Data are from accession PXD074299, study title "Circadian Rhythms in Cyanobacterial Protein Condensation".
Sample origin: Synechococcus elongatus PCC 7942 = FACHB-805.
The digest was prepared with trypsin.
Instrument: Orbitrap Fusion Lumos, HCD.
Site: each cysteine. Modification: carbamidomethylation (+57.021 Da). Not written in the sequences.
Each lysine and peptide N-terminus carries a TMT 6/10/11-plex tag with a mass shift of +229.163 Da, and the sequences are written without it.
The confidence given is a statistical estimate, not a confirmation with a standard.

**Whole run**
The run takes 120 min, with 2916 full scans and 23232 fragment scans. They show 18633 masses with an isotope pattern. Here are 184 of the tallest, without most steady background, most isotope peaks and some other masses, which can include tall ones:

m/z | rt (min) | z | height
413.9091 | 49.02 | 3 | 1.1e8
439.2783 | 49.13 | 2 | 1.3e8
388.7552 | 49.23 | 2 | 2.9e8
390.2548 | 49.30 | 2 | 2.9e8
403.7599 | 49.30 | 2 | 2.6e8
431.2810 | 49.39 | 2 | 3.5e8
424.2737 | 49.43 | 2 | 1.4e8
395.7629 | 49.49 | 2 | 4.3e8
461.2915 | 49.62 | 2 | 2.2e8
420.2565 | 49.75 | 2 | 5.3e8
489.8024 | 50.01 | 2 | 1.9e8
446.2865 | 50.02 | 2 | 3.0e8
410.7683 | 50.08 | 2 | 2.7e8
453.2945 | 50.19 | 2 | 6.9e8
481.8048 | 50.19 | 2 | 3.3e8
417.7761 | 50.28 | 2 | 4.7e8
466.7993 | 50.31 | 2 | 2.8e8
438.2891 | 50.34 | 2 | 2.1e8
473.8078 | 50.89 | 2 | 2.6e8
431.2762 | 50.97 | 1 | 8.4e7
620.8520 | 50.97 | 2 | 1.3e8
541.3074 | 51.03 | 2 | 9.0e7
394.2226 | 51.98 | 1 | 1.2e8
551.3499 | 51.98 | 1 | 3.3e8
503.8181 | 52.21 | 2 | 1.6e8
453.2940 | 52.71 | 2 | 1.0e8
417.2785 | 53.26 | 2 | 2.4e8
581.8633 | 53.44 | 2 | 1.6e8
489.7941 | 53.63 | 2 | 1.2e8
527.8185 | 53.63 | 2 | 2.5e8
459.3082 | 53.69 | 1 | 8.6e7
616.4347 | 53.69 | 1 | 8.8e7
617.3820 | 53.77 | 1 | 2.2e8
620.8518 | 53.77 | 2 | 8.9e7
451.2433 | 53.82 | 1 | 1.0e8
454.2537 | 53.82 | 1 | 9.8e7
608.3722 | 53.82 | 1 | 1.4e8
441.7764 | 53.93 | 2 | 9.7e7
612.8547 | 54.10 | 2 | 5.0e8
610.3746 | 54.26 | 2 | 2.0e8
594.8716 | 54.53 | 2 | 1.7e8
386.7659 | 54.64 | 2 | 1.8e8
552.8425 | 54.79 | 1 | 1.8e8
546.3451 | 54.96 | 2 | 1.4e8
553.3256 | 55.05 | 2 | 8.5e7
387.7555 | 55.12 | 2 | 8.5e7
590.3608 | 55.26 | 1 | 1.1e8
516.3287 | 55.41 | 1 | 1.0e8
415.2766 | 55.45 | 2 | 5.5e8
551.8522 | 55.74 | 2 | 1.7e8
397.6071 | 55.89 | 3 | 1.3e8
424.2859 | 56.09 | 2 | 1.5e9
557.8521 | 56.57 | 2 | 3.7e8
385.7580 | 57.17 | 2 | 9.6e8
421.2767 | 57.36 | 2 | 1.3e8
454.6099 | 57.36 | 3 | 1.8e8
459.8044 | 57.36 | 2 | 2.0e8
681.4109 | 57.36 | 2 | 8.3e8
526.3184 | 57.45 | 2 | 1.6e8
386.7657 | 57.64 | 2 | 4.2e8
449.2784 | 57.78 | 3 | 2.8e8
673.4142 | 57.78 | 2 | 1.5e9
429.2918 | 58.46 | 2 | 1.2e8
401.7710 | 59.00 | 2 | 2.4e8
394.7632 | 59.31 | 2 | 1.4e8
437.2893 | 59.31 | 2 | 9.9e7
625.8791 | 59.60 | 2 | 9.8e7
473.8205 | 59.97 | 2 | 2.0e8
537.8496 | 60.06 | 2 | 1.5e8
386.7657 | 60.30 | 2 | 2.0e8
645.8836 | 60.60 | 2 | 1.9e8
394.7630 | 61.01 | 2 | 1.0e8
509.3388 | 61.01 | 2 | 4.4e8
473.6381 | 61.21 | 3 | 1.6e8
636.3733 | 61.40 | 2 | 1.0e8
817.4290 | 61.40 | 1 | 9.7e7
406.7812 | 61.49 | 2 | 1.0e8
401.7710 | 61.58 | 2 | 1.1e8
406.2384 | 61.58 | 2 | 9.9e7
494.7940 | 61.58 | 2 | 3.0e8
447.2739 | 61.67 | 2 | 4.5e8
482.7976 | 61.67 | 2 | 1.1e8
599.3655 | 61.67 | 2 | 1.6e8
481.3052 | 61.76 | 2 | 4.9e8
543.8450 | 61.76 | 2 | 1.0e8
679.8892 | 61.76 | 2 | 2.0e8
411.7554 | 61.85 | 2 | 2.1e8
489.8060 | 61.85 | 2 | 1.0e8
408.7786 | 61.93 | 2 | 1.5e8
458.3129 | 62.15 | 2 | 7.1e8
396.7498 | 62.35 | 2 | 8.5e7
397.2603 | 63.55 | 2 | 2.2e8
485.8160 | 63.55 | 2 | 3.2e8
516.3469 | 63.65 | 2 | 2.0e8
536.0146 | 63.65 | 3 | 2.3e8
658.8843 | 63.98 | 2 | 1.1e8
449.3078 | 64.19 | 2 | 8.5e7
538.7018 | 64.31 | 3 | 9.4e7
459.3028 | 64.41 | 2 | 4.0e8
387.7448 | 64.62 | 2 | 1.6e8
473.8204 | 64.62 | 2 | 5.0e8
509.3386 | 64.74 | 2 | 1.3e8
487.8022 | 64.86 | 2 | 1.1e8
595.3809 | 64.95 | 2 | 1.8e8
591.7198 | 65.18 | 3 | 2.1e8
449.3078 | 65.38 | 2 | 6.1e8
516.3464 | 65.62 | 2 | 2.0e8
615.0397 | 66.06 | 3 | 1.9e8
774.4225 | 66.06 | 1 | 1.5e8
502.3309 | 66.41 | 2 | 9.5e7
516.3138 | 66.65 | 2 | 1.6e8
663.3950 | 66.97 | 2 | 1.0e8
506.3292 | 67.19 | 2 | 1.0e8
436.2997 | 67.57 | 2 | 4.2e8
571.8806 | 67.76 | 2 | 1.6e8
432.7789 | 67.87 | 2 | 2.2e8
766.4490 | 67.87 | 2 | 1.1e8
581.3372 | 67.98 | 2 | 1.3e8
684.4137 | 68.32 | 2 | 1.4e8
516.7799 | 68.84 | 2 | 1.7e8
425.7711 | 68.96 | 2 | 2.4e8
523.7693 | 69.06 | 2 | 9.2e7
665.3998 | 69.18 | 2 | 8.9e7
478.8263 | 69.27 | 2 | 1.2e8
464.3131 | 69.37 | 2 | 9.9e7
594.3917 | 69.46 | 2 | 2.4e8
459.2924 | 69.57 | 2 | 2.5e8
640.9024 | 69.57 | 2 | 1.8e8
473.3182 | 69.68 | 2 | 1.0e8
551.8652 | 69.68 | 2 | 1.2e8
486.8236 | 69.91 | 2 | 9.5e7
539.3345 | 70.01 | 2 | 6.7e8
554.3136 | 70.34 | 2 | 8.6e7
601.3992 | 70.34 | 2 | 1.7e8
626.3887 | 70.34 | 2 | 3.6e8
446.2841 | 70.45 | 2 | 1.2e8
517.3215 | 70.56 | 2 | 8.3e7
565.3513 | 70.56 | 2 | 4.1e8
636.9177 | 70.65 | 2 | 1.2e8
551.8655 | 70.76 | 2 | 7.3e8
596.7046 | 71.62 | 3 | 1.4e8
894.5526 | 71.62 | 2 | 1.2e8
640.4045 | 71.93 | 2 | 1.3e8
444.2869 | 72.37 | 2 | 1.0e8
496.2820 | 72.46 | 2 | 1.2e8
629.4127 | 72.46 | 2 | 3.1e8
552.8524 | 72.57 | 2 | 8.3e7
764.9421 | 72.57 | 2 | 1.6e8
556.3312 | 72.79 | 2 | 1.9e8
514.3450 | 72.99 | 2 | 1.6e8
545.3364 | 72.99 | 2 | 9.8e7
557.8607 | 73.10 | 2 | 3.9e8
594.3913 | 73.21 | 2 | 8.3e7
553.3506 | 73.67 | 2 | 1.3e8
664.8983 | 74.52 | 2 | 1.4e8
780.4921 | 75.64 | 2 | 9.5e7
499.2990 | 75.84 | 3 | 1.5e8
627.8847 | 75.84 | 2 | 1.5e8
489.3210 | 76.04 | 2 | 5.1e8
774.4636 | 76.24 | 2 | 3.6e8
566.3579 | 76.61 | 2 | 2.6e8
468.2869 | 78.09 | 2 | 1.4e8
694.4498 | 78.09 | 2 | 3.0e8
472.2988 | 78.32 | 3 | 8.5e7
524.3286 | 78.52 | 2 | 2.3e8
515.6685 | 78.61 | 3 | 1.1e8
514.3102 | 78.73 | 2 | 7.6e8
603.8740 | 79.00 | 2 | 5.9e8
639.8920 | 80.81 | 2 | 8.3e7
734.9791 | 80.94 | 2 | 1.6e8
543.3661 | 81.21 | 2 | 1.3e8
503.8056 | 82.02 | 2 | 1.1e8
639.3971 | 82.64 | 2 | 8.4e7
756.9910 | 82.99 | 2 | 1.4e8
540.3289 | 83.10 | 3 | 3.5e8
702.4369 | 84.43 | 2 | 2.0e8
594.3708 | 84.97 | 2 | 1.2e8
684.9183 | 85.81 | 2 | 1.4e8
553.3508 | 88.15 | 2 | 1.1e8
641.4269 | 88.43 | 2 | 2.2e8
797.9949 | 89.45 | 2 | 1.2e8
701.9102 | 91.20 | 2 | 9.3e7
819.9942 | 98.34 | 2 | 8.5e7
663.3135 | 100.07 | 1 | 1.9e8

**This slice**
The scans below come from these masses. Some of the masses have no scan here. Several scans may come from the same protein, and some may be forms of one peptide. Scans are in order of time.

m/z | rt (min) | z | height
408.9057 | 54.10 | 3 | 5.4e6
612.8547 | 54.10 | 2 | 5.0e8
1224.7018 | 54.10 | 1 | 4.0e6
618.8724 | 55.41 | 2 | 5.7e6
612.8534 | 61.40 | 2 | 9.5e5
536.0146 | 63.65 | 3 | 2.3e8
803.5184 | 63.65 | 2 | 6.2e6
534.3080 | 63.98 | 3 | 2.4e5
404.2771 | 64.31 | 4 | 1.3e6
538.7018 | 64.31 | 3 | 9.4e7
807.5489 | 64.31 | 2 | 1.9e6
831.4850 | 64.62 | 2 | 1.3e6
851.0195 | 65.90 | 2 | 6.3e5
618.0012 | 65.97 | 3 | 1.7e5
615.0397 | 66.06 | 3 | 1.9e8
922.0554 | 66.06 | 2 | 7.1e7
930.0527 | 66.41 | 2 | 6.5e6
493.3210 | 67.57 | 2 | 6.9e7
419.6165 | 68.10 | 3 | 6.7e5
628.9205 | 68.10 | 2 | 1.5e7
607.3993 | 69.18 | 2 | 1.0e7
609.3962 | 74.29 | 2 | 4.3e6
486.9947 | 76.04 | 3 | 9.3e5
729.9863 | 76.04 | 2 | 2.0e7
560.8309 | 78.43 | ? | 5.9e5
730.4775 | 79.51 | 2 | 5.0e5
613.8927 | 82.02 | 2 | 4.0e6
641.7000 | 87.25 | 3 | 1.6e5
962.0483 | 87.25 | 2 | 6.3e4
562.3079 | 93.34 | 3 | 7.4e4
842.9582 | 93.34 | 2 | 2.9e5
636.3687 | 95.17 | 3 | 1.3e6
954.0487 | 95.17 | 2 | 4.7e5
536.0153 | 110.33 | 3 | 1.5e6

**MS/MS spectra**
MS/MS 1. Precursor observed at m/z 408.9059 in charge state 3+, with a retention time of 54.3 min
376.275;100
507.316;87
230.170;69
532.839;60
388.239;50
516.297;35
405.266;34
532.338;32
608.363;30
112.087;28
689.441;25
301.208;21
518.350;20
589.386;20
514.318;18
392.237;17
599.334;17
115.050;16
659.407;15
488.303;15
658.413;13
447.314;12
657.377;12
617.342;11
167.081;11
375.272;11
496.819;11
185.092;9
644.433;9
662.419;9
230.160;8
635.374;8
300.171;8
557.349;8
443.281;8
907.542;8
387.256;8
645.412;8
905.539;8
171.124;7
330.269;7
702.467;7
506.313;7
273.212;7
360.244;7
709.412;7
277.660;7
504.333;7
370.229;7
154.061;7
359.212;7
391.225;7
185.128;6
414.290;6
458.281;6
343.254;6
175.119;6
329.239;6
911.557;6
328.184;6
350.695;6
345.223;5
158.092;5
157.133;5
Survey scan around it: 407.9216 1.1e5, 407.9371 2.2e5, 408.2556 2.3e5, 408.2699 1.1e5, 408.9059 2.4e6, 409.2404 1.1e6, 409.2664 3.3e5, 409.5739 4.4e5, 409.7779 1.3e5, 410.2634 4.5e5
What each peak is: 376.275 = y1 | 507.316 = y2 | 230.170 = whole tag | 388.239 = b2 | 516.297 = b3 | 608.363 = y3 | 301.208 = b1 | 599.334 = b4-H2O | 488.303 = a3 | 617.342 = b4 | 273.212 = a1 | 360.244 = a2 | 709.412 = y4 | 370.229 = b2-H2O
Candidates:
#1 ASQTTMK | 0.99
Source protein: Glyceraldehyde-3-phosphate dehydrogenase (gap2, Q9R6W2)

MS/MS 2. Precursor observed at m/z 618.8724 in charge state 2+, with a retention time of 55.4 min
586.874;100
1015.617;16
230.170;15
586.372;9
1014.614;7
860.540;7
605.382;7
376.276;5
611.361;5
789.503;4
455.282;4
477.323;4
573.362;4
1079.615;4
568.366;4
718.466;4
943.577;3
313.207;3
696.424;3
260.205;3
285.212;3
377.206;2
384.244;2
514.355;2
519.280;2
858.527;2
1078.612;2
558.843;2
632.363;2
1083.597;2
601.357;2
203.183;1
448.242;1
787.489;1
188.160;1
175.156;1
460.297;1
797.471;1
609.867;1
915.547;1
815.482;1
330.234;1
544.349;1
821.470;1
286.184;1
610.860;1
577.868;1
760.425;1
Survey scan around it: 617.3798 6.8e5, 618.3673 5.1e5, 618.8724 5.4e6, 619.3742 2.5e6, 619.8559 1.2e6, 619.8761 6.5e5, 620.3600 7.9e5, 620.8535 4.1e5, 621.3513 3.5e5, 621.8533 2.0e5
What each peak is: 586.874 = precursor-CH4SO²⁺ | 230.170 = whole tag | 860.540 = y6 | 605.382 = y3 | 376.276 = y1 | 789.503 = y5 | 455.282 = b3-CH4SO | 477.323 = y2 | 568.366 = b4-CH4SO | 718.466 = y4 | 696.424 = b5-CH4SO | 377.206 = b1 | 384.244 = b2-CH4SO | 519.280 = b3 | 632.363 = b4 | 448.242 = b2 | 460.297 = y2-NH3 | 797.471 = b6-CH4SO | 609.867 = precursor-H2O²⁺ | 760.425 = b5
Candidates:
#1 M(ox)AAIQTK | 0.99
Source protein: Transcription termination/antitermination protein NusA (nusA, Q31LL7)

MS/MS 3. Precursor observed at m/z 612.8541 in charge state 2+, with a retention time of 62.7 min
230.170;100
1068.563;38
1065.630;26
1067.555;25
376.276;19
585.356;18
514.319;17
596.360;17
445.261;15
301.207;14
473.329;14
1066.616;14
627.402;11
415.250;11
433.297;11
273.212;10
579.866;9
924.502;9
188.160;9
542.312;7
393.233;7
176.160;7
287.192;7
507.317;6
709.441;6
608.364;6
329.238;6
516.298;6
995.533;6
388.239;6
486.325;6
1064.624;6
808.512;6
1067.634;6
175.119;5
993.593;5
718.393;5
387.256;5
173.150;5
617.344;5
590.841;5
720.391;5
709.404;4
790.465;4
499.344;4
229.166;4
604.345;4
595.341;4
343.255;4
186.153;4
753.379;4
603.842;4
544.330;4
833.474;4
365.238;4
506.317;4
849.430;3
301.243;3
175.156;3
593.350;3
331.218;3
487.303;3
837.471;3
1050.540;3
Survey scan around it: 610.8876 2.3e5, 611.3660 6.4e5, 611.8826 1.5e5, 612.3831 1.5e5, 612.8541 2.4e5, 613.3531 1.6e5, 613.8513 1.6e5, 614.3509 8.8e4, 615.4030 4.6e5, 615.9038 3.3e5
The same neutral mass as scan 1, in a different charge state, but 8 min later. Shared peaks include scan 1's b1, b2, b3, b4, y1, y2, y3 and y4.
What each peak is: 230.170 = whole tag | 376.276 = y1 | 301.207 = b1 | 273.212 = a1 | 924.502 = y6 | 507.317 = y2 | 608.364 = y3 | 516.298 = b3 | 388.239 = b2 | 718.393 = b5 | 617.344 = b4 | 709.404 = y4 | 604.345 = precursor-NH3²⁺ | 849.430 = b6 | 837.471 = y5
Candidates:
#1 ASQTTMK | 0.99
Source protein: Glyceraldehyde-3-phosphate dehydrogenase (gap2, Q9R6W2)

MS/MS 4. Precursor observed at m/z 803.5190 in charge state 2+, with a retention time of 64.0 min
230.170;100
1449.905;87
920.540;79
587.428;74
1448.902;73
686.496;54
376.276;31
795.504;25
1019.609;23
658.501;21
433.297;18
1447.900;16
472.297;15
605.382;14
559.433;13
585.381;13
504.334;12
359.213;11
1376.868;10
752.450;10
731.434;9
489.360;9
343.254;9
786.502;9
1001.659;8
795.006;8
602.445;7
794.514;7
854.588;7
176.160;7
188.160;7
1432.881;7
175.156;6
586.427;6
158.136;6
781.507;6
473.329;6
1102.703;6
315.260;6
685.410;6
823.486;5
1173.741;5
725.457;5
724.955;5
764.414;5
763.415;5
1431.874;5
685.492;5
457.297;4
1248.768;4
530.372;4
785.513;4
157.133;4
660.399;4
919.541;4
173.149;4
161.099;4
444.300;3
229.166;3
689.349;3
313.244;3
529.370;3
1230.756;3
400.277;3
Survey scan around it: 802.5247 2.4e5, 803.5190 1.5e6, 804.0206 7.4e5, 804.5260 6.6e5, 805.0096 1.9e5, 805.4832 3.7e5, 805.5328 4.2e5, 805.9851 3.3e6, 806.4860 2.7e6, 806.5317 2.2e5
What each peak is: 230.170 = whole tag | 920.540 = y7 | 587.428 = b1 | 686.496 = b2 | 376.276 = y1 | 1019.609 = y8 | 658.501 = a2 | 433.297 = y2 | 605.382 = y4 | 559.433 = a1 | 504.334 = y3 | 752.450 = y5 | 1001.659 = b5 | 795.006 = precursor-NH3²⁺ | 794.514 = precursor-H2O²⁺ | 854.588 = b4 | 1102.703 = b6 | 823.486 = y6 | 1173.741 = b7 | 1230.756 = b8
Candidates:
#1 KVPAFTAGK | 0.99
Source protein: Bacterial nucleoid protein Hbs (Synpcc7942_2248, Q31KZ1)

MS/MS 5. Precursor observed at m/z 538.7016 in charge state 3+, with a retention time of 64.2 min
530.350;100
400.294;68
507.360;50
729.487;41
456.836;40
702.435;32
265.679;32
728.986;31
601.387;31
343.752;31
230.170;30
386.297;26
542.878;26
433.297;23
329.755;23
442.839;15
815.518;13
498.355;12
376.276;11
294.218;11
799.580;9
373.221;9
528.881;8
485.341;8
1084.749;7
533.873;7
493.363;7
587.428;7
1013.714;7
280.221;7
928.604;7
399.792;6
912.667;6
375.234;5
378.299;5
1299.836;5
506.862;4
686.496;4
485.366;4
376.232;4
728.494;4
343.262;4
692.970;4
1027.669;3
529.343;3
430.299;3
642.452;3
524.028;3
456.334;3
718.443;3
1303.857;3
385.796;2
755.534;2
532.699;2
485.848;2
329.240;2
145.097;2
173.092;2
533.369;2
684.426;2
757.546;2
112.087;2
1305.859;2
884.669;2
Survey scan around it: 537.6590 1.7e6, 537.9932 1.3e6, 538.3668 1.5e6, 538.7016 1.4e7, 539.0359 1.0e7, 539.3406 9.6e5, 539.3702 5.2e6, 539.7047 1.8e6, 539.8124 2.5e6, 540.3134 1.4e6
What each peak is: 530.350 = y3 | 400.294 = b3²⁺ | 507.360 = b5²⁺ | 456.836 = b4²⁺ | 702.435 = y5 | 265.679 = y3²⁺ | 601.387 = y4 | 343.752 = b2²⁺ | 230.170 = whole tag | 542.878 = b6²⁺ | 433.297 = y2 | 815.518 = y6 | 498.355 = b5-H2O²⁺ | 376.276 = y1 | 294.218 = b1²⁺ | 799.580 = b3 | 1084.749 = b6 | 533.873 = b6-H2O²⁺ | 587.428 = b1 | 1013.714 = b5 | 928.604 = y7 | 912.667 = b4 | 686.496 = b2 | 1027.669 = y8 | 532.699 = precursor-H2O³⁺ | 145.097 = int(TA-CO) | 173.092 = int(TA) | 684.426 = y5-H2O | 884.669 = a4
Candidates:
#1 KVLITAPGK | 0.99
Source protein: Glyceraldehyde-3-phosphate dehydrogenase (gap2, Q9R6W2)

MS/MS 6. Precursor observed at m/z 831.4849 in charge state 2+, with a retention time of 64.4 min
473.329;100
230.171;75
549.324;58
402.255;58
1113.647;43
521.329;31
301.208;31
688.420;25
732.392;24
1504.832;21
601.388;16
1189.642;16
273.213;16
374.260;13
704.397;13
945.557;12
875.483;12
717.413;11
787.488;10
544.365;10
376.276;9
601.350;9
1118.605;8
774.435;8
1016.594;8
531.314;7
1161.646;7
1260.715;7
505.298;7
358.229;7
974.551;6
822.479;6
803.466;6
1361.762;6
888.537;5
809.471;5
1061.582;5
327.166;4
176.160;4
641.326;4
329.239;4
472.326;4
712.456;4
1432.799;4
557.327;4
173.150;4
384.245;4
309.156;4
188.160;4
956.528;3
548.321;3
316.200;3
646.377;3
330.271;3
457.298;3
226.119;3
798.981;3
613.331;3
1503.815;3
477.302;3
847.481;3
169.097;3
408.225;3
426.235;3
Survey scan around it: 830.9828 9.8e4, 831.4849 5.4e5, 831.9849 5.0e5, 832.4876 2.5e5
What each peak is: 473.329 = y2 | 230.171 = whole tag | 549.324 = b3 | 402.255 = b2 | 1113.647 = y10 | 521.329 = a3 | 301.208 = b1 | 688.420 = y5 | 601.388 = y4 | 1189.642 = b11 | 273.213 = a1 | 374.260 = a2 | 945.557 = y8 | 875.483 = b7 | 717.413 = b5 | 787.488 = y6 | 544.365 = y3 | 376.276 = y1 | 1118.605 = b10 | 774.435 = b6 | 1016.594 = y9 | 531.314 = b3-H2O | 1161.646 = a11 | 1260.715 = y11 | 974.551 = b8 | 822.479 = precursor-H2O²⁺ | 1361.762 = y12 | 888.537 = y7 | 1061.582 = b9 | 327.166 = int(PAGT) | 557.327 = y10²⁺ | 384.245 = b2-H2O | 548.321 = y10-H2O²⁺ | 646.377 = b4 | 226.119 = int(PAG) | 847.481 = a7 | 169.097 = int(PA) | 426.235 = int(PAGTV)
Candidates:
#1 ATFPAGTVSGAPK | 0.99
Source protein: Anthranilate synthase component 1 (Synpcc7942_1003, Q31PI6)

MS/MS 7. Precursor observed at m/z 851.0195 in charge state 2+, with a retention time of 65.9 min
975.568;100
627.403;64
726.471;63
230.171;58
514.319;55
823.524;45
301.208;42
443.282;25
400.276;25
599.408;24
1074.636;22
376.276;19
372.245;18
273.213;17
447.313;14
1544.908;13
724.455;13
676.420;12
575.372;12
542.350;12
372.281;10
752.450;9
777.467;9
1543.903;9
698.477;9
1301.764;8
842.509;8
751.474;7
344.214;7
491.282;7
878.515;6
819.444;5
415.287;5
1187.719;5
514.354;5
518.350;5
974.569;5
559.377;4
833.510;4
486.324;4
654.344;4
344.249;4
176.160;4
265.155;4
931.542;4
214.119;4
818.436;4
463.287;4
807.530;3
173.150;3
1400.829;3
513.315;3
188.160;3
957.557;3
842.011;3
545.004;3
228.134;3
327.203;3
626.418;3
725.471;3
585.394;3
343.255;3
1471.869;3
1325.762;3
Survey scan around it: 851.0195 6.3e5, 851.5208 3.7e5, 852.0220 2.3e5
What each peak is: 975.568 = y8 | 627.403 = b4 | 726.471 = b5 | 230.171 = whole tag | 514.319 = b3 | 823.524 = b6 | 301.208 = b1 | 400.276 = b2 | 599.408 = a4 | 1074.636 = y9 | 376.276 = y1 | 273.213 = a1 | 447.313 = y2 | 676.420 = y5 | 575.372 = y4 | 372.281 = a2 | 777.467 = y6 | 698.477 = a5 | 1301.764 = y11 | 842.509 = precursor-NH3²⁺ | 878.515 = y7 | 1187.719 = y10 | 518.350 = y3 | 486.324 = a3 | 214.119 = int(VN) | 1400.829 = y12 | 957.557 = y8-H2O | 842.011 = precursor-H2O²⁺ | 228.134 = int(NI) | 327.203 = int(VNI) | 1325.762 = b12
Candidates:
#1 AVNIVPTTTGAAK | 0.99
Source protein: Glyceraldehyde-3-phosphate dehydrogenase (gap2, Q9R6W2)

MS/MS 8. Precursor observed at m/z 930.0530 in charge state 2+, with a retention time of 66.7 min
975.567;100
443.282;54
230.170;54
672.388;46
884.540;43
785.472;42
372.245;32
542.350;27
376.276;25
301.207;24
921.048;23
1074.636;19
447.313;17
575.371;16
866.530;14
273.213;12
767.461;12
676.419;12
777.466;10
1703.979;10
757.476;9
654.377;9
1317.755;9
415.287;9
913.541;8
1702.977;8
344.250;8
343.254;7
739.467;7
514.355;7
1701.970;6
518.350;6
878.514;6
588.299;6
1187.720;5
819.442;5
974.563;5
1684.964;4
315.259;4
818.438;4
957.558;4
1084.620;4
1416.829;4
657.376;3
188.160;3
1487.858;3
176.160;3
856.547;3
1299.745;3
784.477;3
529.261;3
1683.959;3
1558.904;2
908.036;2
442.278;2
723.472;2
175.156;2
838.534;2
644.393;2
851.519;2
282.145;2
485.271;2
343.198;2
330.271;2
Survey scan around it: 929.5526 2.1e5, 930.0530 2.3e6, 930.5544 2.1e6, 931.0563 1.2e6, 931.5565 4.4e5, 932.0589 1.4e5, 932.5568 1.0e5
What each peak is: -
Candidates: no confident match

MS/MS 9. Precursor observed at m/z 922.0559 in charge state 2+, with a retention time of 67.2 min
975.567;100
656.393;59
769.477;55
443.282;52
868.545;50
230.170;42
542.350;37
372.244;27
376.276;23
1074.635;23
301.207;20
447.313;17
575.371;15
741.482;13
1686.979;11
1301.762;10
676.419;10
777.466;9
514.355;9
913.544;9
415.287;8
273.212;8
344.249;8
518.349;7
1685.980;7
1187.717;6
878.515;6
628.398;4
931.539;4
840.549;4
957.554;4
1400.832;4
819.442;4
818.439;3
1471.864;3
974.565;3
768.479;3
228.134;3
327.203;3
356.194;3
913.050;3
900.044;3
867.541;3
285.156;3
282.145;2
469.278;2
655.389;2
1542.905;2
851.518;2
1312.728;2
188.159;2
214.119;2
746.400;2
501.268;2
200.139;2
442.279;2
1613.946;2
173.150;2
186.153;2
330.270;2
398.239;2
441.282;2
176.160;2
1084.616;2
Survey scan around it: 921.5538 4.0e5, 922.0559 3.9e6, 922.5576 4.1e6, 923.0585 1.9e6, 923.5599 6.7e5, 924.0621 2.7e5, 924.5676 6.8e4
Against scan 7, this peptide measures about 142.07 Da heavier. Recurring here: that scan's y5, y6, y7, y8, y9, y10, y11 and y12. Moved by the same mass: that scan's b2 to 542.350 (b4 here), b3 to 656.393 (b5 here), b4 to 769.477 (b6 here), b5 to 868.545 (b7 here).
What each peak is: 975.567 = y8 | 656.393 = b5 | 769.477 = b6 | 443.282 = b3 | 868.545 = b7 | 230.170 = whole tag | 542.350 = b4 | 372.244 = b2 | 376.276 = y1 | 1074.635 = y9 | 301.207 = b1 | 447.313 = y2 | 575.371 = y4 | 741.482 = a6 | 1301.762 = y11 | 676.419 = y5 | 777.466 = y6 | 514.355 = a4 | 913.544 = precursor-NH3²⁺ | 415.287 = a3 | 273.212 = a1 | 344.249 = a2 | 518.349 = y3 | 1187.717 = y10 | 878.515 = y7 | 628.398 = a5 | 840.549 = a7 | 957.554 = y8-H2O | 1400.832 = y12 | 1471.864 = y13 | 228.134 = int(NI) | 327.203 = int(VNI) | 356.194 = int(AAVN) | 913.050 = precursor-H2O²⁺ | 285.156 = int(AVN) | 1542.905 = y14 | 851.518 = b7-NH3 | 214.119 = int(VN) | 200.139 = int(NI-CO) | 398.239 = int(AVNI)
Candidates:
#1 AAAVNIVPTTTGAAK | 0.99
Source protein: Glyceraldehyde-3-phosphate dehydrogenase (gap2, Q9R6W2)

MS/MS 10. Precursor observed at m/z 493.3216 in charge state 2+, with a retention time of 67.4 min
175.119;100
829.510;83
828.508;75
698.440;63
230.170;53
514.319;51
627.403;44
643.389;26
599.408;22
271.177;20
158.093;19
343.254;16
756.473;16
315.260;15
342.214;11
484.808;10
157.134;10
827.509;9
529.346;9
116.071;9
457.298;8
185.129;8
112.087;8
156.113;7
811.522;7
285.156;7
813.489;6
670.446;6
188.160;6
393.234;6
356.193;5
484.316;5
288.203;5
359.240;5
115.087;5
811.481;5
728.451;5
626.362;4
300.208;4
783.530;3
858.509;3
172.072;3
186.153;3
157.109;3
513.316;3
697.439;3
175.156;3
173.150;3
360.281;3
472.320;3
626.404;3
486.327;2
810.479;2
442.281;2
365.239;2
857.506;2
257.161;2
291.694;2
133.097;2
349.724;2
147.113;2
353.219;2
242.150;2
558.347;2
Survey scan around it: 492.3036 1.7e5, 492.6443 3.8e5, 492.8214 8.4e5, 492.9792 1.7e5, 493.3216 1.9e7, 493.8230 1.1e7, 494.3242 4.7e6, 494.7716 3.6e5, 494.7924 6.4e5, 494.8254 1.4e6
What each peak is: 175.119 = y1 | 698.440 = b5 | 230.170 = whole tag | 514.319 = b3 | 627.403 = b4 | 643.389 = y6 | 599.408 = a4 | 271.177 = y2-NH3 | 158.093 = y1-NH3 | 343.254 = b1 | 315.260 = a1 | 342.214 = y3-NH3 | 484.808 = precursor-NH3²⁺ | 157.134 = int(IA-CO) | 529.346 = y5 | 457.298 = b2 | 185.129 = int(IA) | 112.087 = imm(R-NH3) | 811.522 = b6 | 285.156 = int(NGI) | 670.446 = a5 | 356.193 = int(NGIA) | 484.316 = precursor-H2O²⁺ | 288.203 = y2 | 359.240 = y3 | 626.362 = y6-NH3 | 783.530 = a6 | 172.072 = int(NG) | 157.109 = y1-H2O | 472.320 = y4 | 486.327 = a3 | 242.150 = int(GIA)
Candidates:
#1 LNGIALR | 0.99
Source protein: Glyceraldehyde-3-phosphate dehydrogenase (gap2, Q9R6W2)

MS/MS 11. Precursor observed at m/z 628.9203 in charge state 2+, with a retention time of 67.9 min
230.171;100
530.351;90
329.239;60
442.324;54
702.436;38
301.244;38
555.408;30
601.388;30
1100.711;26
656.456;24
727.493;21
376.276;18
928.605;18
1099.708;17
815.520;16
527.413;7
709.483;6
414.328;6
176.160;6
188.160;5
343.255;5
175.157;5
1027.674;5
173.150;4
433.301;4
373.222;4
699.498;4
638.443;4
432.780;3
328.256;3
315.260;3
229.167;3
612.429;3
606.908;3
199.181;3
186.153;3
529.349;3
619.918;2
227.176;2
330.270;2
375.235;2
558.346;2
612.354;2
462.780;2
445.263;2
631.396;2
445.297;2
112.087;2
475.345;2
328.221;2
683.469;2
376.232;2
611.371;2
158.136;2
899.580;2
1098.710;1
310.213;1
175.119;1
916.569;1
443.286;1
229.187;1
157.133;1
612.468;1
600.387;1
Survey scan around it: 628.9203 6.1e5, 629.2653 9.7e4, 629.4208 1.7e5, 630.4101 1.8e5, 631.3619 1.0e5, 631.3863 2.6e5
Against scan 5, this peptide measures about 357.26 Da lighter. The peaks in common include that scan's y1, y2, y3, y4, y5, y6 and y7. Moved by the same mass: that scan's b2 to 329.239 (b1 here), b3 to 442.324 (b2 here), b4 to 555.408 (b3 here), b5 to 656.456 (b4 here), b6 to 727.493 (b5 here).
What each peak is: 230.171 = whole tag | 530.351 = y3 | 329.239 = b1 | 442.324 = b2 | 702.436 = y5 | 301.244 = a1 | 555.408 = b3 | 601.388 = y4 | 656.456 = b4 | 727.493 = b5 | 376.276 = y1 | 928.605 = y7 | 815.520 = y6 | 527.413 = a3 | 709.483 = b5-H2O | 414.328 = a2 | 433.301 = y2 | 699.498 = a5 | 638.443 = b4-H2O | 199.181 = int(LI-CO) | 619.918 = precursor-H2O²⁺ | 227.176 = int(LI) | 328.221 = int(LIT) | 310.213 = int(LIT-H2O)
Candidates:
#1 VLITAPGK | 0.99
Source protein: Glyceraldehyde-3-phosphate dehydrogenase (gap2, Q9R6W2)

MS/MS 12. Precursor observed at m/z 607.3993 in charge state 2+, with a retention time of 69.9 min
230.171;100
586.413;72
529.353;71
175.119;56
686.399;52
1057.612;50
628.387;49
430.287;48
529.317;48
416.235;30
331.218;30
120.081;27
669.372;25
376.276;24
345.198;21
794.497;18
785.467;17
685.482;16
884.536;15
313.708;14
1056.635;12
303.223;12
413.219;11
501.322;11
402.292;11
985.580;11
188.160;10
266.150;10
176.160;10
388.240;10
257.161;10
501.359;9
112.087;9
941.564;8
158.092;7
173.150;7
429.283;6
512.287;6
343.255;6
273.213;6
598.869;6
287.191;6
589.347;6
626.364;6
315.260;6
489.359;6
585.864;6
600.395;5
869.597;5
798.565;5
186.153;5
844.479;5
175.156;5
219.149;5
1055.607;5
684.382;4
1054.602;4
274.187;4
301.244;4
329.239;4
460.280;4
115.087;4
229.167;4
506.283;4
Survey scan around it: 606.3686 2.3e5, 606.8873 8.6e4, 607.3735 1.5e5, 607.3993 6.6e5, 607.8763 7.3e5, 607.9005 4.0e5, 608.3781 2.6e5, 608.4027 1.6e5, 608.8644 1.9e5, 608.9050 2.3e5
What each peak is: 230.171 = whole tag | 586.413 = y3 | 628.387 = b4 | 529.317 = b3 | 416.235 = b2 | 376.276 = y1 | 345.198 = b1 | 685.482 = y4 | 501.322 = a3 | 388.240 = a2 | 489.359 = y2 | 600.395 = a4 | 869.597 = y6 | 798.565 = y5
Candidates:
#1 DAIVPLK | 0.99
Source protein: Acetyl-coenzyme A synthetase (acsA, Q31NI7)

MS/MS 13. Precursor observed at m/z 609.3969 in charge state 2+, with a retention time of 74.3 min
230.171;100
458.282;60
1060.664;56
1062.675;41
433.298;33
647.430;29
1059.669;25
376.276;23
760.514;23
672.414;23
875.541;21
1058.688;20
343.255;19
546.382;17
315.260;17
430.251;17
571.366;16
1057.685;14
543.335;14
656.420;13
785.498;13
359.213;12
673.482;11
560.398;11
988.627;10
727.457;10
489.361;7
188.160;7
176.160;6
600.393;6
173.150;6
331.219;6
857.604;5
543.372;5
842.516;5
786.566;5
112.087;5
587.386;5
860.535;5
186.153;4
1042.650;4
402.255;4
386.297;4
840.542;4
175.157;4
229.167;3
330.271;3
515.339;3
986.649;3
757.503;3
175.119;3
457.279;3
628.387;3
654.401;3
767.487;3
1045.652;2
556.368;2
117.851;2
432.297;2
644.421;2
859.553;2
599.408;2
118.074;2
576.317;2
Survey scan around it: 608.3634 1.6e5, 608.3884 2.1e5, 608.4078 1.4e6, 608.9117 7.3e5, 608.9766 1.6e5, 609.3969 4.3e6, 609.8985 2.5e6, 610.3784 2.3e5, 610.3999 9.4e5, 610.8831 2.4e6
What each peak is: 230.171 = whole tag | 458.282 = b2 | 433.298 = y2 | 647.430 = y4 | 376.276 = y1 | 760.514 = y5 | 672.414 = b4 | 875.541 = y6 | 343.255 = b1 | 546.382 = y3 | 315.260 = a1 | 571.366 = b3 | 785.498 = b5 | 600.393 = precursor-H2O²⁺ | 543.372 = a3 | 842.516 = b6 | 757.503 = a5 | 654.401 = b4-H2O | 767.487 = b5-H2O | 644.421 = a4
Candidates:
#1 LDITIGK | 0.99
Source protein: Holliday junction branch migration complex subunit RuvB (ruvB, Q31Q03)
Further peaks fit a co-eluting peptide: EAILALK, 2+, precursor 608.41. Ions: 430.251 = b2 | 489.361 = y2 | 543.335 = b3 | 560.398 = y3 | 656.420 = b4 | 673.482 = y4 | 727.457 = b5 | 786.566 = y5 | 840.542 = b6 | 857.604 = y6

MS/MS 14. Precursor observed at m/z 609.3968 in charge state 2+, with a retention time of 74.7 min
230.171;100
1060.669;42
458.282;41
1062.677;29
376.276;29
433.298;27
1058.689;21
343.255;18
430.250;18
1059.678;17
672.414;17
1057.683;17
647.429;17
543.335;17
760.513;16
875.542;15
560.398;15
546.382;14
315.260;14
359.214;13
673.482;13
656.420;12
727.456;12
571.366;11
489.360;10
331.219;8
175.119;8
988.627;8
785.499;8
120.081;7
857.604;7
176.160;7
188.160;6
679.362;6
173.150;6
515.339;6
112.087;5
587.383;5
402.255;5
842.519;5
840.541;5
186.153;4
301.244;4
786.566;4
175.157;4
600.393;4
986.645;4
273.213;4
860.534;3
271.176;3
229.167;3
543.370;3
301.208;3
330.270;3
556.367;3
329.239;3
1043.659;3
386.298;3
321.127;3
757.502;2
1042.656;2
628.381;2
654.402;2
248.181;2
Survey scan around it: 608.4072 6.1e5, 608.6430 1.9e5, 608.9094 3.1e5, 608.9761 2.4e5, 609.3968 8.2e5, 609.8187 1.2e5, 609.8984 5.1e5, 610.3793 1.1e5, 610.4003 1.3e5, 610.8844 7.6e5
Same precursor as scan 13 and at about the same time. Shared peaks include that scan's b5, b6, y1, y2, y3, y4, y5 and y6.
What each peak is: 230.171 = whole tag | 458.282 = b2 | 376.276 = y1 | 433.298 = y2 | 343.255 = b1 | 672.414 = b4 | 647.429 = y4 | 760.513 = y5 | 875.542 = y6 | 546.382 = y3 | 315.260 = a1 | 571.366 = b3 | 785.499 = b5 | 842.519 = b6 | 600.393 = precursor-H2O²⁺ | 543.370 = a3 | 757.502 = a5 | 654.402 = b4-H2O
Candidates:
#1 LDITIGK | 0.99
Source protein: Holliday junction branch migration complex subunit RuvB (ruvB, Q31Q03)
Further peaks fit a co-eluting peptide: EAILALK, 2+, precursor 608.41. Ions: 430.250 = b2 | 489.360 = y2 | 543.335 = b3 | 560.398 = y3 | 656.420 = b4 | 673.482 = y4 | 727.456 = b5 | 786.566 = y5 | 840.541 = b6 | 857.604 = y6

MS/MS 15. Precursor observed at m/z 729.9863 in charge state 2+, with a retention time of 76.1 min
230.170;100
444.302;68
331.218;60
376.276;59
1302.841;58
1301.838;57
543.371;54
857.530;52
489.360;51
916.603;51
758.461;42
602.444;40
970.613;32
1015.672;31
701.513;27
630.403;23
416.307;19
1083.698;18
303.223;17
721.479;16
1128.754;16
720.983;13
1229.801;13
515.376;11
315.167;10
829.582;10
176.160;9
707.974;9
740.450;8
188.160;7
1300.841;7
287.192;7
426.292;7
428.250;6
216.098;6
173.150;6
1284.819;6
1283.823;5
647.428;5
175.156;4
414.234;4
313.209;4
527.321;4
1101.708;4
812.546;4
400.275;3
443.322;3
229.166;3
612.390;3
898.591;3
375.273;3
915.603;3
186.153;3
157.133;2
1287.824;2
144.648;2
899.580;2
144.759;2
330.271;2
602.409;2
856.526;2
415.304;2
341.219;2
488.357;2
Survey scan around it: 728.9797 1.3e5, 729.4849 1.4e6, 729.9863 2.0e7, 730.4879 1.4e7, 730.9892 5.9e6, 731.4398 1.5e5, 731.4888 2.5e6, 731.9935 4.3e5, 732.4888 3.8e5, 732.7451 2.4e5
What each peak is: 230.170 = whole tag | 444.302 = b2 | 331.218 = b1 | 376.276 = y1 | 543.371 = b3 | 857.530 = b6 | 489.360 = y2 | 916.603 = y6 | 758.461 = b5 | 602.444 = y3 | 970.613 = b7 | 1015.672 = y7 | 701.513 = y4 | 630.403 = b4 | 416.307 = a2 | 1083.698 = b8 | 303.223 = a1 | 721.479 = precursor-NH3²⁺ | 1128.754 = y8 | 720.983 = precursor-H2O²⁺ | 515.376 = a3 | 315.167 = int(VSQ) | 740.450 = b5-H2O | 426.292 = b2-H2O | 428.250 = int(IVSQ) | 216.098 = int(SQ) | 414.234 = int(VSQV) | 812.546 = y5-NH3 | 612.390 = b4-H2O | 898.591 = y6-H2O | 899.580 = y6-NH3 | 602.409 = a4 | 341.219 = int(QVI)
Candidates:
#1 TIVSQVILK | 0.99
Source protein: Allophycocyanin alpha-B chain (syc1273_d, P11390)

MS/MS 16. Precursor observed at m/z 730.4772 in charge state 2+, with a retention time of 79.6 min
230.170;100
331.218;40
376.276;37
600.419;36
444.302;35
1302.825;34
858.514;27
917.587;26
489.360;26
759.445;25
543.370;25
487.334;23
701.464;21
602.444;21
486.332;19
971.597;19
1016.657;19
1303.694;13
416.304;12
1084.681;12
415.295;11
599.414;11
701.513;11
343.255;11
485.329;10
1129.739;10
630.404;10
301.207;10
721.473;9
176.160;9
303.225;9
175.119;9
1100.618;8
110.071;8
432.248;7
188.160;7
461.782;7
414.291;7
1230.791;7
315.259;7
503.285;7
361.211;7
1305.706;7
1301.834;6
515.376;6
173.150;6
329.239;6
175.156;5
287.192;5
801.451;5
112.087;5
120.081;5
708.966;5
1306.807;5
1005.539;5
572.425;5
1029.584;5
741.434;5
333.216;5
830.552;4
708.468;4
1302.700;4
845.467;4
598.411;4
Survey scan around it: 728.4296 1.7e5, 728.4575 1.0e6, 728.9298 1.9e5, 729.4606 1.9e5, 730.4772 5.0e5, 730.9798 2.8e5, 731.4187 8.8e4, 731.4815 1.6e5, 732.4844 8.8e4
Compared with scan 15, the neutral mass is about 0.98 Da heavier. The peaks in common include scan 15's b1, b2, b3, b4, y1, y2, y3 and y4. Moved by the same mass: that scan's b5 to 759.445, b6 to 858.514, b7 to 971.597, b8 to 1084.681, y6 to 917.587.
What each peak is: 230.170 = whole tag | 331.218 = b1 | 376.276 = y1 | 444.302 = b2 | 858.514 = b6 | 917.587 = y6 | 489.360 = y2 | 759.445 = b5 | 543.370 = b3 | 602.444 = y3 | 971.597 = b7 | 1016.657 = y7 | 416.304 = a2 | 1084.681 = b8 | 701.513 = y4 | 1129.739 = y8 | 630.404 = b4 | 721.473 = precursor-H2O²⁺ | 303.225 = a1 | 515.376 = a3 | 741.434 = b5-H2O | 830.552 = y5
Candidates:
#1 TIVSQ(deam)VILK | 0.99
Source protein: Allophycocyanin alpha-B chain (syc1273_d, P11390)

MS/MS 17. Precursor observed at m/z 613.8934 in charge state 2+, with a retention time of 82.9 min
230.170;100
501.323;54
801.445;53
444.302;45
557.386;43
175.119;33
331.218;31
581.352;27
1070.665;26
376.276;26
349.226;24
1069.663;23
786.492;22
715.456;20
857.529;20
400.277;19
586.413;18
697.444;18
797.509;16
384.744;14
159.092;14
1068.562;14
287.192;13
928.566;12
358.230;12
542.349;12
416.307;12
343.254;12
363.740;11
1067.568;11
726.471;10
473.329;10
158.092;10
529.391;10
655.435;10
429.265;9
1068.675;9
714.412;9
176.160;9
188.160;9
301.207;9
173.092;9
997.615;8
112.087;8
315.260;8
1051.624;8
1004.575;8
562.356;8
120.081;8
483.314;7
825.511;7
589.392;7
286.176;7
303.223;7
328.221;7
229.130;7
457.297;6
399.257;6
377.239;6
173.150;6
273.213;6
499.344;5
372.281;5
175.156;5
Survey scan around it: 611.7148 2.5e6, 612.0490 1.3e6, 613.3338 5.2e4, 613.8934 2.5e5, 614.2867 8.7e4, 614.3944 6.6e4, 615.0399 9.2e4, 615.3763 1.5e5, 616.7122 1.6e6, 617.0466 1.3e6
What each peak is: 230.170 = whole tag | 175.119 = y1 | 797.509 = b7 | 287.192 = b1 | 358.230 = b2 | 542.349 = b4 | 726.471 = b6 | 158.092 = y1-NH3 | 655.435 = b5 | 429.265 = b3 | 112.087 = imm(R-NH3) | 229.130 = y2-NH3
Candidates:
#1 GAALLAALAAR | 0.99
Source protein: Bifunctional NAD(P)H-hydrate repair enzyme (nnrE, Q31NR6)

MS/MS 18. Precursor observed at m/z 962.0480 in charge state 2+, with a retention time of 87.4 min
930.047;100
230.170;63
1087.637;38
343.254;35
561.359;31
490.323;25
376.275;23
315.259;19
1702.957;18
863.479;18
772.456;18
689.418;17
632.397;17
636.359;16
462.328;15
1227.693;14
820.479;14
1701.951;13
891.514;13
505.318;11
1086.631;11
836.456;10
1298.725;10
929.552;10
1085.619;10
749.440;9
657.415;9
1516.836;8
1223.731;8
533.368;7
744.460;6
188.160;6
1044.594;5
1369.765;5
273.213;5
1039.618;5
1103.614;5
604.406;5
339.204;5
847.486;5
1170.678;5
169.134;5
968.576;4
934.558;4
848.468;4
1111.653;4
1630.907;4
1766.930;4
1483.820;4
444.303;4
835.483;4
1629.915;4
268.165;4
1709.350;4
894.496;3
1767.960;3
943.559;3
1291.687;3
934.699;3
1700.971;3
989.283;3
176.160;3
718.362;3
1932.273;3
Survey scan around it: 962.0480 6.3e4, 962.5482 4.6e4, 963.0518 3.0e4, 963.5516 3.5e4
What each peak is: 930.047 = precursor-CH4SO²⁺ | 230.170 = whole tag | 1087.637 = y8 | 343.254 = b1 | 561.359 = b3 | 490.323 = b2 | 376.275 = y1 | 315.259 = a1 | 772.456 = b6-CH4SO | 689.418 = b5 | 632.397 = b4 | 636.359 = y3 | 462.328 = a2 | 1227.693 = y10-CH4SO | 820.479 = y5 | 891.514 = y6 | 505.318 = y2 | 836.456 = b6 | 1298.725 = y11-CH4SO | 749.440 = y4 | 1516.836 = y13-CH4SO | 1223.731 = b11-CH4SO | 533.368 = a3 | 1369.765 = y12-CH4SO | 1039.618 = b9-CH4SO | 1103.614 = b9 | 604.406 = a4 | 339.204 = int(PVAA) | 1170.678 = y9-CH4SO | 968.576 = b8-CH4SO | 1483.820 = b13-CH4SO | 268.165 = int(PVA) | 1291.687 = y10
Candidates:
#1 LFAAGM(ox)PVAALMEK | 0.99
Source protein: Bifunctional NAD(P)H-hydrate repair enzyme (nnrE, Q31NR6)

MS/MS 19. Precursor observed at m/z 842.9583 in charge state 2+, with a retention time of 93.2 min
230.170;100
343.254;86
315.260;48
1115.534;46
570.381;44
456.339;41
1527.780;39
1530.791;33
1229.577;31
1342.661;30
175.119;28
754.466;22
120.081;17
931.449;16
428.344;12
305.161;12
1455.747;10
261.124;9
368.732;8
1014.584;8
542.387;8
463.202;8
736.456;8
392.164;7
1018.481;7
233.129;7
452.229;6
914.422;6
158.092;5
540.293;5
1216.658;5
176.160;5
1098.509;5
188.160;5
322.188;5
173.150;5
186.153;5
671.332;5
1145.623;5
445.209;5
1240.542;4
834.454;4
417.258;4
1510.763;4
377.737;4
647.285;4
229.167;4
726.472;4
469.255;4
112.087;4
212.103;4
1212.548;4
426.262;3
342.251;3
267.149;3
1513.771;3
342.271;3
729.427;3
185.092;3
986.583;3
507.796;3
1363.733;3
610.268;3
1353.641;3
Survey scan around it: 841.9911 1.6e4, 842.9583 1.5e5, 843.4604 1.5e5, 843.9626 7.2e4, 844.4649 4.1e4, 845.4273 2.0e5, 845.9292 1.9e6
What each peak is: 230.170 = whole tag | 343.254 = b1 | 315.260 = a1 | 1115.534 = y9 | 570.381 = b3 | 456.339 = b2 | 1229.577 = y10 | 1342.661 = y11 | 175.119 = y1 | 754.466 = b5 | 120.081 = imm(F) | 931.449 = y7 | 428.344 = a2 | 305.161 = y2-NH3 | 261.124 = int(PY) | 1014.584 = b7 | 542.387 = a3 | 463.202 = int(PYMA) | 736.456 = b5-H2O | 392.164 = int(PYM) | 1018.481 = y8 | 233.129 = int(PY-CO) | 452.229 = y3-NH3 | 914.422 = y7-NH3 | 158.092 = y1-NH3 | 540.293 = y4 | 1216.658 = b9 | 1098.509 = y9-NH3 | 322.188 = y2 | 671.332 = y5 | 1145.623 = b8 | 445.209 = int(PSPY) | 647.285 = int(PSPYMA) | 726.472 = a5 | 469.255 = y3 | 112.087 = imm(R-NH3) | 212.103 = int(NP) | 1212.548 = y10-NH3 | 185.092 = int(PS) | 986.583 = a7 | 1363.733 = b10 | 610.268 = int(PYMAF)
Candidates:
#1 LINPSPYMAFFR | 0.99
Source protein: Anthranilate synthase component 1 (Synpcc7942_1003, Q31PI6)

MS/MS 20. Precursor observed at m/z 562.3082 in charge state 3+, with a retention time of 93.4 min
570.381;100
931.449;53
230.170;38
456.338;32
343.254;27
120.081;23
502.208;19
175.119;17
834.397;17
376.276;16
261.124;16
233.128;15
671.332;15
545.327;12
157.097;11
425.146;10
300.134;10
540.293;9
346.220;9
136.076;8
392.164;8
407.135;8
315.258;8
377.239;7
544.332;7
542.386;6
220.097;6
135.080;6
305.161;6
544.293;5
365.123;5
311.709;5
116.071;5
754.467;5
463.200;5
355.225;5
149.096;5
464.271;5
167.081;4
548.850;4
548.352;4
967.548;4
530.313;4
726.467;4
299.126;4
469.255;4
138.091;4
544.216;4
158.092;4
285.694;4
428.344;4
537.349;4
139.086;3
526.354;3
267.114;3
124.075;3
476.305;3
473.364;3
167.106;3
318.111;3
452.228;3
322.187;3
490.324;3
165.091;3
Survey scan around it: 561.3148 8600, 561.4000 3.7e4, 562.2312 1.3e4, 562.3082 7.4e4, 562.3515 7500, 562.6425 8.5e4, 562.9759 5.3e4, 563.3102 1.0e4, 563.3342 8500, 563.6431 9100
Same neutral mass as scan 19, at another charge and at about the same time. Shared peaks include that scan's b3, b5, y1, y2, y3, y4, y5 and y7.
What each peak is: 570.381 = b3 | 931.449 = y7 | 230.170 = whole tag | 456.338 = b2 | 343.254 = b1 | 120.081 = imm(F) | 175.119 = y1 | 834.397 = y6 | 261.124 = int(PY) | 233.128 = int(PY-CO) | 671.332 = y5 | 540.293 = y4 | 136.076 = imm(Y) | 392.164 = int(PYM) | 315.258 = a1 | 542.386 = a3 | 305.161 = y2-NH3 | 754.467 = b5 | 463.200 = int(PYMA) | 726.467 = a5 | 469.255 = y3 | 158.092 = y1-NH3 | 428.344 = a2 | 452.228 = y3-NH3 | 322.187 = y2
Candidates:
#1 LINPSPYMAFFR | 0.99
Source protein: Anthranilate synthase component 1 (Synpcc7942_1003, Q31PI6)

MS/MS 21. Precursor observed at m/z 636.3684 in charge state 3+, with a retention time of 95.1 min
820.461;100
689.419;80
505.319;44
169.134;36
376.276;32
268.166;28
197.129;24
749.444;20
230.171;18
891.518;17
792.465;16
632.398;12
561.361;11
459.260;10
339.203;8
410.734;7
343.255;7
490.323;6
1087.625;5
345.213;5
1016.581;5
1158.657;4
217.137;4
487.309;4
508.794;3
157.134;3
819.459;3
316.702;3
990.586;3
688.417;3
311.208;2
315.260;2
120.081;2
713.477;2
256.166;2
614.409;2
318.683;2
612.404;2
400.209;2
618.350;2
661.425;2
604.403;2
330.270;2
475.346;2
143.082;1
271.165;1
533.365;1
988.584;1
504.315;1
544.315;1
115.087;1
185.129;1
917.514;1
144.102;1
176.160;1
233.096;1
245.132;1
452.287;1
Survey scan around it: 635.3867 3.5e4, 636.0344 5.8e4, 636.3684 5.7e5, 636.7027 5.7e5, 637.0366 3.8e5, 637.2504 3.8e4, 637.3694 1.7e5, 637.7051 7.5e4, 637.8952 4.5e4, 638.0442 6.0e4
Relative to scan 18, the neutral mass is about 16.00 Da lighter. The peaks in common include scan 18's b2, b3, b4, b5, y1, y2, y4 and y6. Moved by the same mass: that scan's b6 to 820.461, b9 to 1087.625.
What each peak is: 820.461 = b6 | 689.419 = b5 | 505.319 = y2 | 169.134 = int(PV-CO) | 376.276 = y1 | 268.166 = int(PVA) | 197.129 = int(PV) | 749.444 = y4 | 230.171 = whole tag | 891.518 = y6 | 792.465 = a6 | 632.398 = b4 | 561.361 = b3 | 339.203 = int(PVAA) | 343.255 = b1 | 490.323 = b2 | 1087.625 = b9 | 1016.581 = b8 | 1158.657 = b10 | 217.137 = int(LM-CO) | 487.309 = y2-H2O | 157.134 = int(AL-CO) | 990.586 = y7 | 315.260 = a1 | 120.081 = imm(F) | 256.166 = int(AAL) | 318.683 = y3²⁺ | 618.350 = y3-H2O | 661.425 = a5 | 604.403 = a4 | 143.082 = int(AA) | 533.365 = a3 | 988.584 = a8 | 115.087 = int(AA-CO) | 185.129 = int(AL) | 917.514 = b7 | 245.132 = int(LM) | 452.287 = int(PVAAL)
Candidates:
#1 LFAAGMPVAALMEK | 0.99
Source protein: Bifunctional NAD(P)H-hydrate repair enzyme (nnrE, Q31NR6)

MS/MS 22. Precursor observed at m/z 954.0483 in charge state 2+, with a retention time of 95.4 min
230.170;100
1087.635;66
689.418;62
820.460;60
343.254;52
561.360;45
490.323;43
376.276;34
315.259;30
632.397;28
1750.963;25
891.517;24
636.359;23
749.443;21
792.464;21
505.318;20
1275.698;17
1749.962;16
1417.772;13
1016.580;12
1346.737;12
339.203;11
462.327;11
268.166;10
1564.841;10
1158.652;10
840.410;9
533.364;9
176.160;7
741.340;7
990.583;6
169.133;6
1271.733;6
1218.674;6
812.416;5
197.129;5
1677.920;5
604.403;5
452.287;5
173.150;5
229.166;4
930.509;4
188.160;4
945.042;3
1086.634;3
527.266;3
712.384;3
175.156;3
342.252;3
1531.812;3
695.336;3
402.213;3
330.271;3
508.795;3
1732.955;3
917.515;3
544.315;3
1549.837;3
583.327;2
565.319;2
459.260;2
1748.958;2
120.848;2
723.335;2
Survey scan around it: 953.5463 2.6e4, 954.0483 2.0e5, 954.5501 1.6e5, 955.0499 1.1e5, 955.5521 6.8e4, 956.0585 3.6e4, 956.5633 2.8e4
The same neutral mass as scan 21, in a different charge state and at about the same time. Recurring here: scan 21's b7, b8, b10, y1, y2, y4, y6 and y7.
What each peak is: 230.170 = whole tag | 689.418 = b5 | 820.460 = b6 | 343.254 = b1 | 561.360 = b3 | 490.323 = b2 | 376.276 = y1 | 315.259 = a1 | 632.397 = b4 | 891.517 = y6 | 636.359 = y3 | 749.443 = y4 | 792.464 = a6 | 505.318 = y2 | 1275.698 = y10 | 1417.772 = y12 | 1016.580 = b8 | 1346.737 = y11 | 339.203 = int(PVAA) | 462.327 = a2 | 268.166 = int(PVA) | 1564.841 = y13 | 1158.652 = b10 | 533.364 = a3 | 990.583 = y7 | 169.133 = int(PV-CO) | 1271.733 = b11 | 1218.674 = y9 | 197.129 = int(PV) | 604.403 = a4 | 452.287 = int(PVAAL) | 945.042 = precursor-H2O²⁺ | 1531.812 = b13 | 917.515 = b7 | 583.327 = int(PVAALM)
Candidates:
#1 LFAAGMPVAALMEK | 0.99
Source protein: Bifunctional NAD(P)H-hydrate repair enzyme (nnrE, Q31NR6)

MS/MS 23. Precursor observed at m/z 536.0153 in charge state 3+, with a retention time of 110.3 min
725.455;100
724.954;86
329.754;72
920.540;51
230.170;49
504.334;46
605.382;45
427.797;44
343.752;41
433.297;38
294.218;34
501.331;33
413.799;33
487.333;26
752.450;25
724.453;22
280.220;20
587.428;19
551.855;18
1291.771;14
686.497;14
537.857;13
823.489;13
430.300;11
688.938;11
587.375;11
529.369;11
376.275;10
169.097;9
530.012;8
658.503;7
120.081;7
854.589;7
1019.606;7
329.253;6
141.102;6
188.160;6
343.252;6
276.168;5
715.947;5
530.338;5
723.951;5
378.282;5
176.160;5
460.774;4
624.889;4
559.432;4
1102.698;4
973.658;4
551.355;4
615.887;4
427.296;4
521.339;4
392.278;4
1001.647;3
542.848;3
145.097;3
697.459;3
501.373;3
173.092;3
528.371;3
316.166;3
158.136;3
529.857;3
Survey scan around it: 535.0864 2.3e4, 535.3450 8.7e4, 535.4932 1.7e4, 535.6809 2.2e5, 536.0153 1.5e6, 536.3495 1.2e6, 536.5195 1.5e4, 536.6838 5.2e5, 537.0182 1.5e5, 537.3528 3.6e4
Same neutral mass as scan 4, at another charge, but 46 min later. Recurring here: that scan's y1, y2, y3, y4, y5, y6, y7 and y8.
What each peak is: 920.540 = y7 | 230.170 = whole tag | 504.334 = y3 | 605.382 = y4 | 427.797 = b4²⁺ | 343.752 = b2²⁺ | 433.297 = y2 | 294.218 = b1²⁺ | 501.331 = b5²⁺ | 752.450 = y5 | 587.428 = b1 | 551.855 = b6²⁺ | 686.497 = b2 | 823.489 = y6 | 587.375 = b7²⁺ | 376.275 = y1 | 169.097 = int(PA) | 530.012 = precursor-H2O³⁺ | 658.503 = a2 | 120.081 = imm(F) | 854.589 = b4 | 1019.606 = y8 | 141.102 = int(PA-CO) | 530.338 = precursor-NH3³⁺ | 460.774 = y7²⁺ | 559.432 = a1 | 1102.698 = b6 | 973.658 = a5 | 615.887 = b8²⁺ | 392.278 = b3²⁺ | 1001.647 = b5 | 542.848 = b6-H2O²⁺ | 145.097 = int(TA-CO) | 173.092 = int(TA) | 316.166 = int(PAF)
Candidates:
#1 KVPAFTAGK | 0.99
Source protein: Bacterial nucleoid protein Hbs (Synpcc7942_2248, Q31KZ1)

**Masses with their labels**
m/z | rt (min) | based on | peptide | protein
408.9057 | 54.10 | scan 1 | ASQTTMK | gap2
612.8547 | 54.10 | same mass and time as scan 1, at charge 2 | ASQTTMK | gap2
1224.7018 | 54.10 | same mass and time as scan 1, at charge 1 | ASQTTMK | gap2
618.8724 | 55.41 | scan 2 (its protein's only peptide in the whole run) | M(ox)AAIQTK | nusA (rests on one peptide)
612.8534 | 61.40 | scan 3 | ASQTTMK | gap2
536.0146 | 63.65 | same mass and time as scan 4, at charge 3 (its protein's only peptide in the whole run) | KVPAFTAGK | Bacterial nucleoid protein Hbs (Q31KZ1) (rests on one peptide)
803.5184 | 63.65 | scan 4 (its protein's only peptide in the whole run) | KVPAFTAGK | Bacterial nucleoid protein Hbs (Q31KZ1) (rests on one peptide)
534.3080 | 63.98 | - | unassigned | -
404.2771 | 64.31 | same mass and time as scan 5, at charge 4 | KVLITAPGK | gap2
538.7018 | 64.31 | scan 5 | KVLITAPGK | gap2
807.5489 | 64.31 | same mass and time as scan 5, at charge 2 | KVLITAPGK | gap2
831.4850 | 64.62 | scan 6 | ATFPAGTVSGAPK | Anthranilate synthase component 1 (Q31PI6)
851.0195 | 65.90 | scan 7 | AVNIVPTTTGAAK | gap2
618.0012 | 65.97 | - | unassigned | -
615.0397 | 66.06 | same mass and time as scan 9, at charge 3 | AAAVNIVPTTTGAAK | gap2
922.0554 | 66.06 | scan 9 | AAAVNIVPTTTGAAK | gap2
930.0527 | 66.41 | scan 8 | unassigned | -
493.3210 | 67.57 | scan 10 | LNGIALR | gap2
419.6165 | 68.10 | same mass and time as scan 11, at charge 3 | VLITAPGK | gap2
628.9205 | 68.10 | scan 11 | VLITAPGK | gap2
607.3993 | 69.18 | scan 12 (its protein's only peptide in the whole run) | DAIVPLK | acsA (rests on one peptide)
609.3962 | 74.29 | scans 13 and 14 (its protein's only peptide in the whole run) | LDITIGK | ruvB (rests on one peptide)
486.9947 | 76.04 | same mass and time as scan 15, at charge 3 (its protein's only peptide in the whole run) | TIVSQVILK | syc1273_d (rests on one peptide)
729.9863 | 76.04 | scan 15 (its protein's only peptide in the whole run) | TIVSQVILK | syc1273_d (rests on one peptide)
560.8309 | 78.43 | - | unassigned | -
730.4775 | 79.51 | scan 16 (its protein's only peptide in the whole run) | TIVSQ(deam)VILK | syc1273_d (rests on one peptide)
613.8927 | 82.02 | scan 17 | GAALLAALAAR | nnrE
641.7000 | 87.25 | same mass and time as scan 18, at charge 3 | LFAAGM(ox)PVAALMEK | nnrE
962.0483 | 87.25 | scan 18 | LFAAGM(ox)PVAALMEK | nnrE
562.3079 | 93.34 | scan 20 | LINPSPYMAFFR | Anthranilate synthase component 1 (Q31PI6)
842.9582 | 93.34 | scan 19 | LINPSPYMAFFR | Anthranilate synthase component 1 (Q31PI6)
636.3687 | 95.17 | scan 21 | LFAAGMPVAALMEK | nnrE
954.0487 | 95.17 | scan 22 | LFAAGMPVAALMEK | nnrE
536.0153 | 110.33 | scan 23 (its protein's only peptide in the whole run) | KVPAFTAGK | Bacterial nucleoid protein Hbs (Q31KZ1) (rests on one peptide)

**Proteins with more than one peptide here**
- Scans 1, 3, 5, 7, 9, 10 and 11: 6 peptides of Glyceraldehyde-3-phosphate dehydrogenase (gap2, Q9R6W2). These scans cover residues 118-126, 203-217, 230-236 and 267-273 of its 339 residues.
- Scans 6, 19 and 20: 2 peptides of Anthranilate synthase component 1 (Synpcc7942_1003, Q31PI6). These scans cover residues 277-288 and 409-421 of its 517 residues.
- Scans 17, 18, 21 and 22: 2 peptides of Bifunctional NAD(P)H-hydrate repair enzyme (nnrE, Q31NR6). These scans cover residues 24-37 and 262-272 of its 511 residues.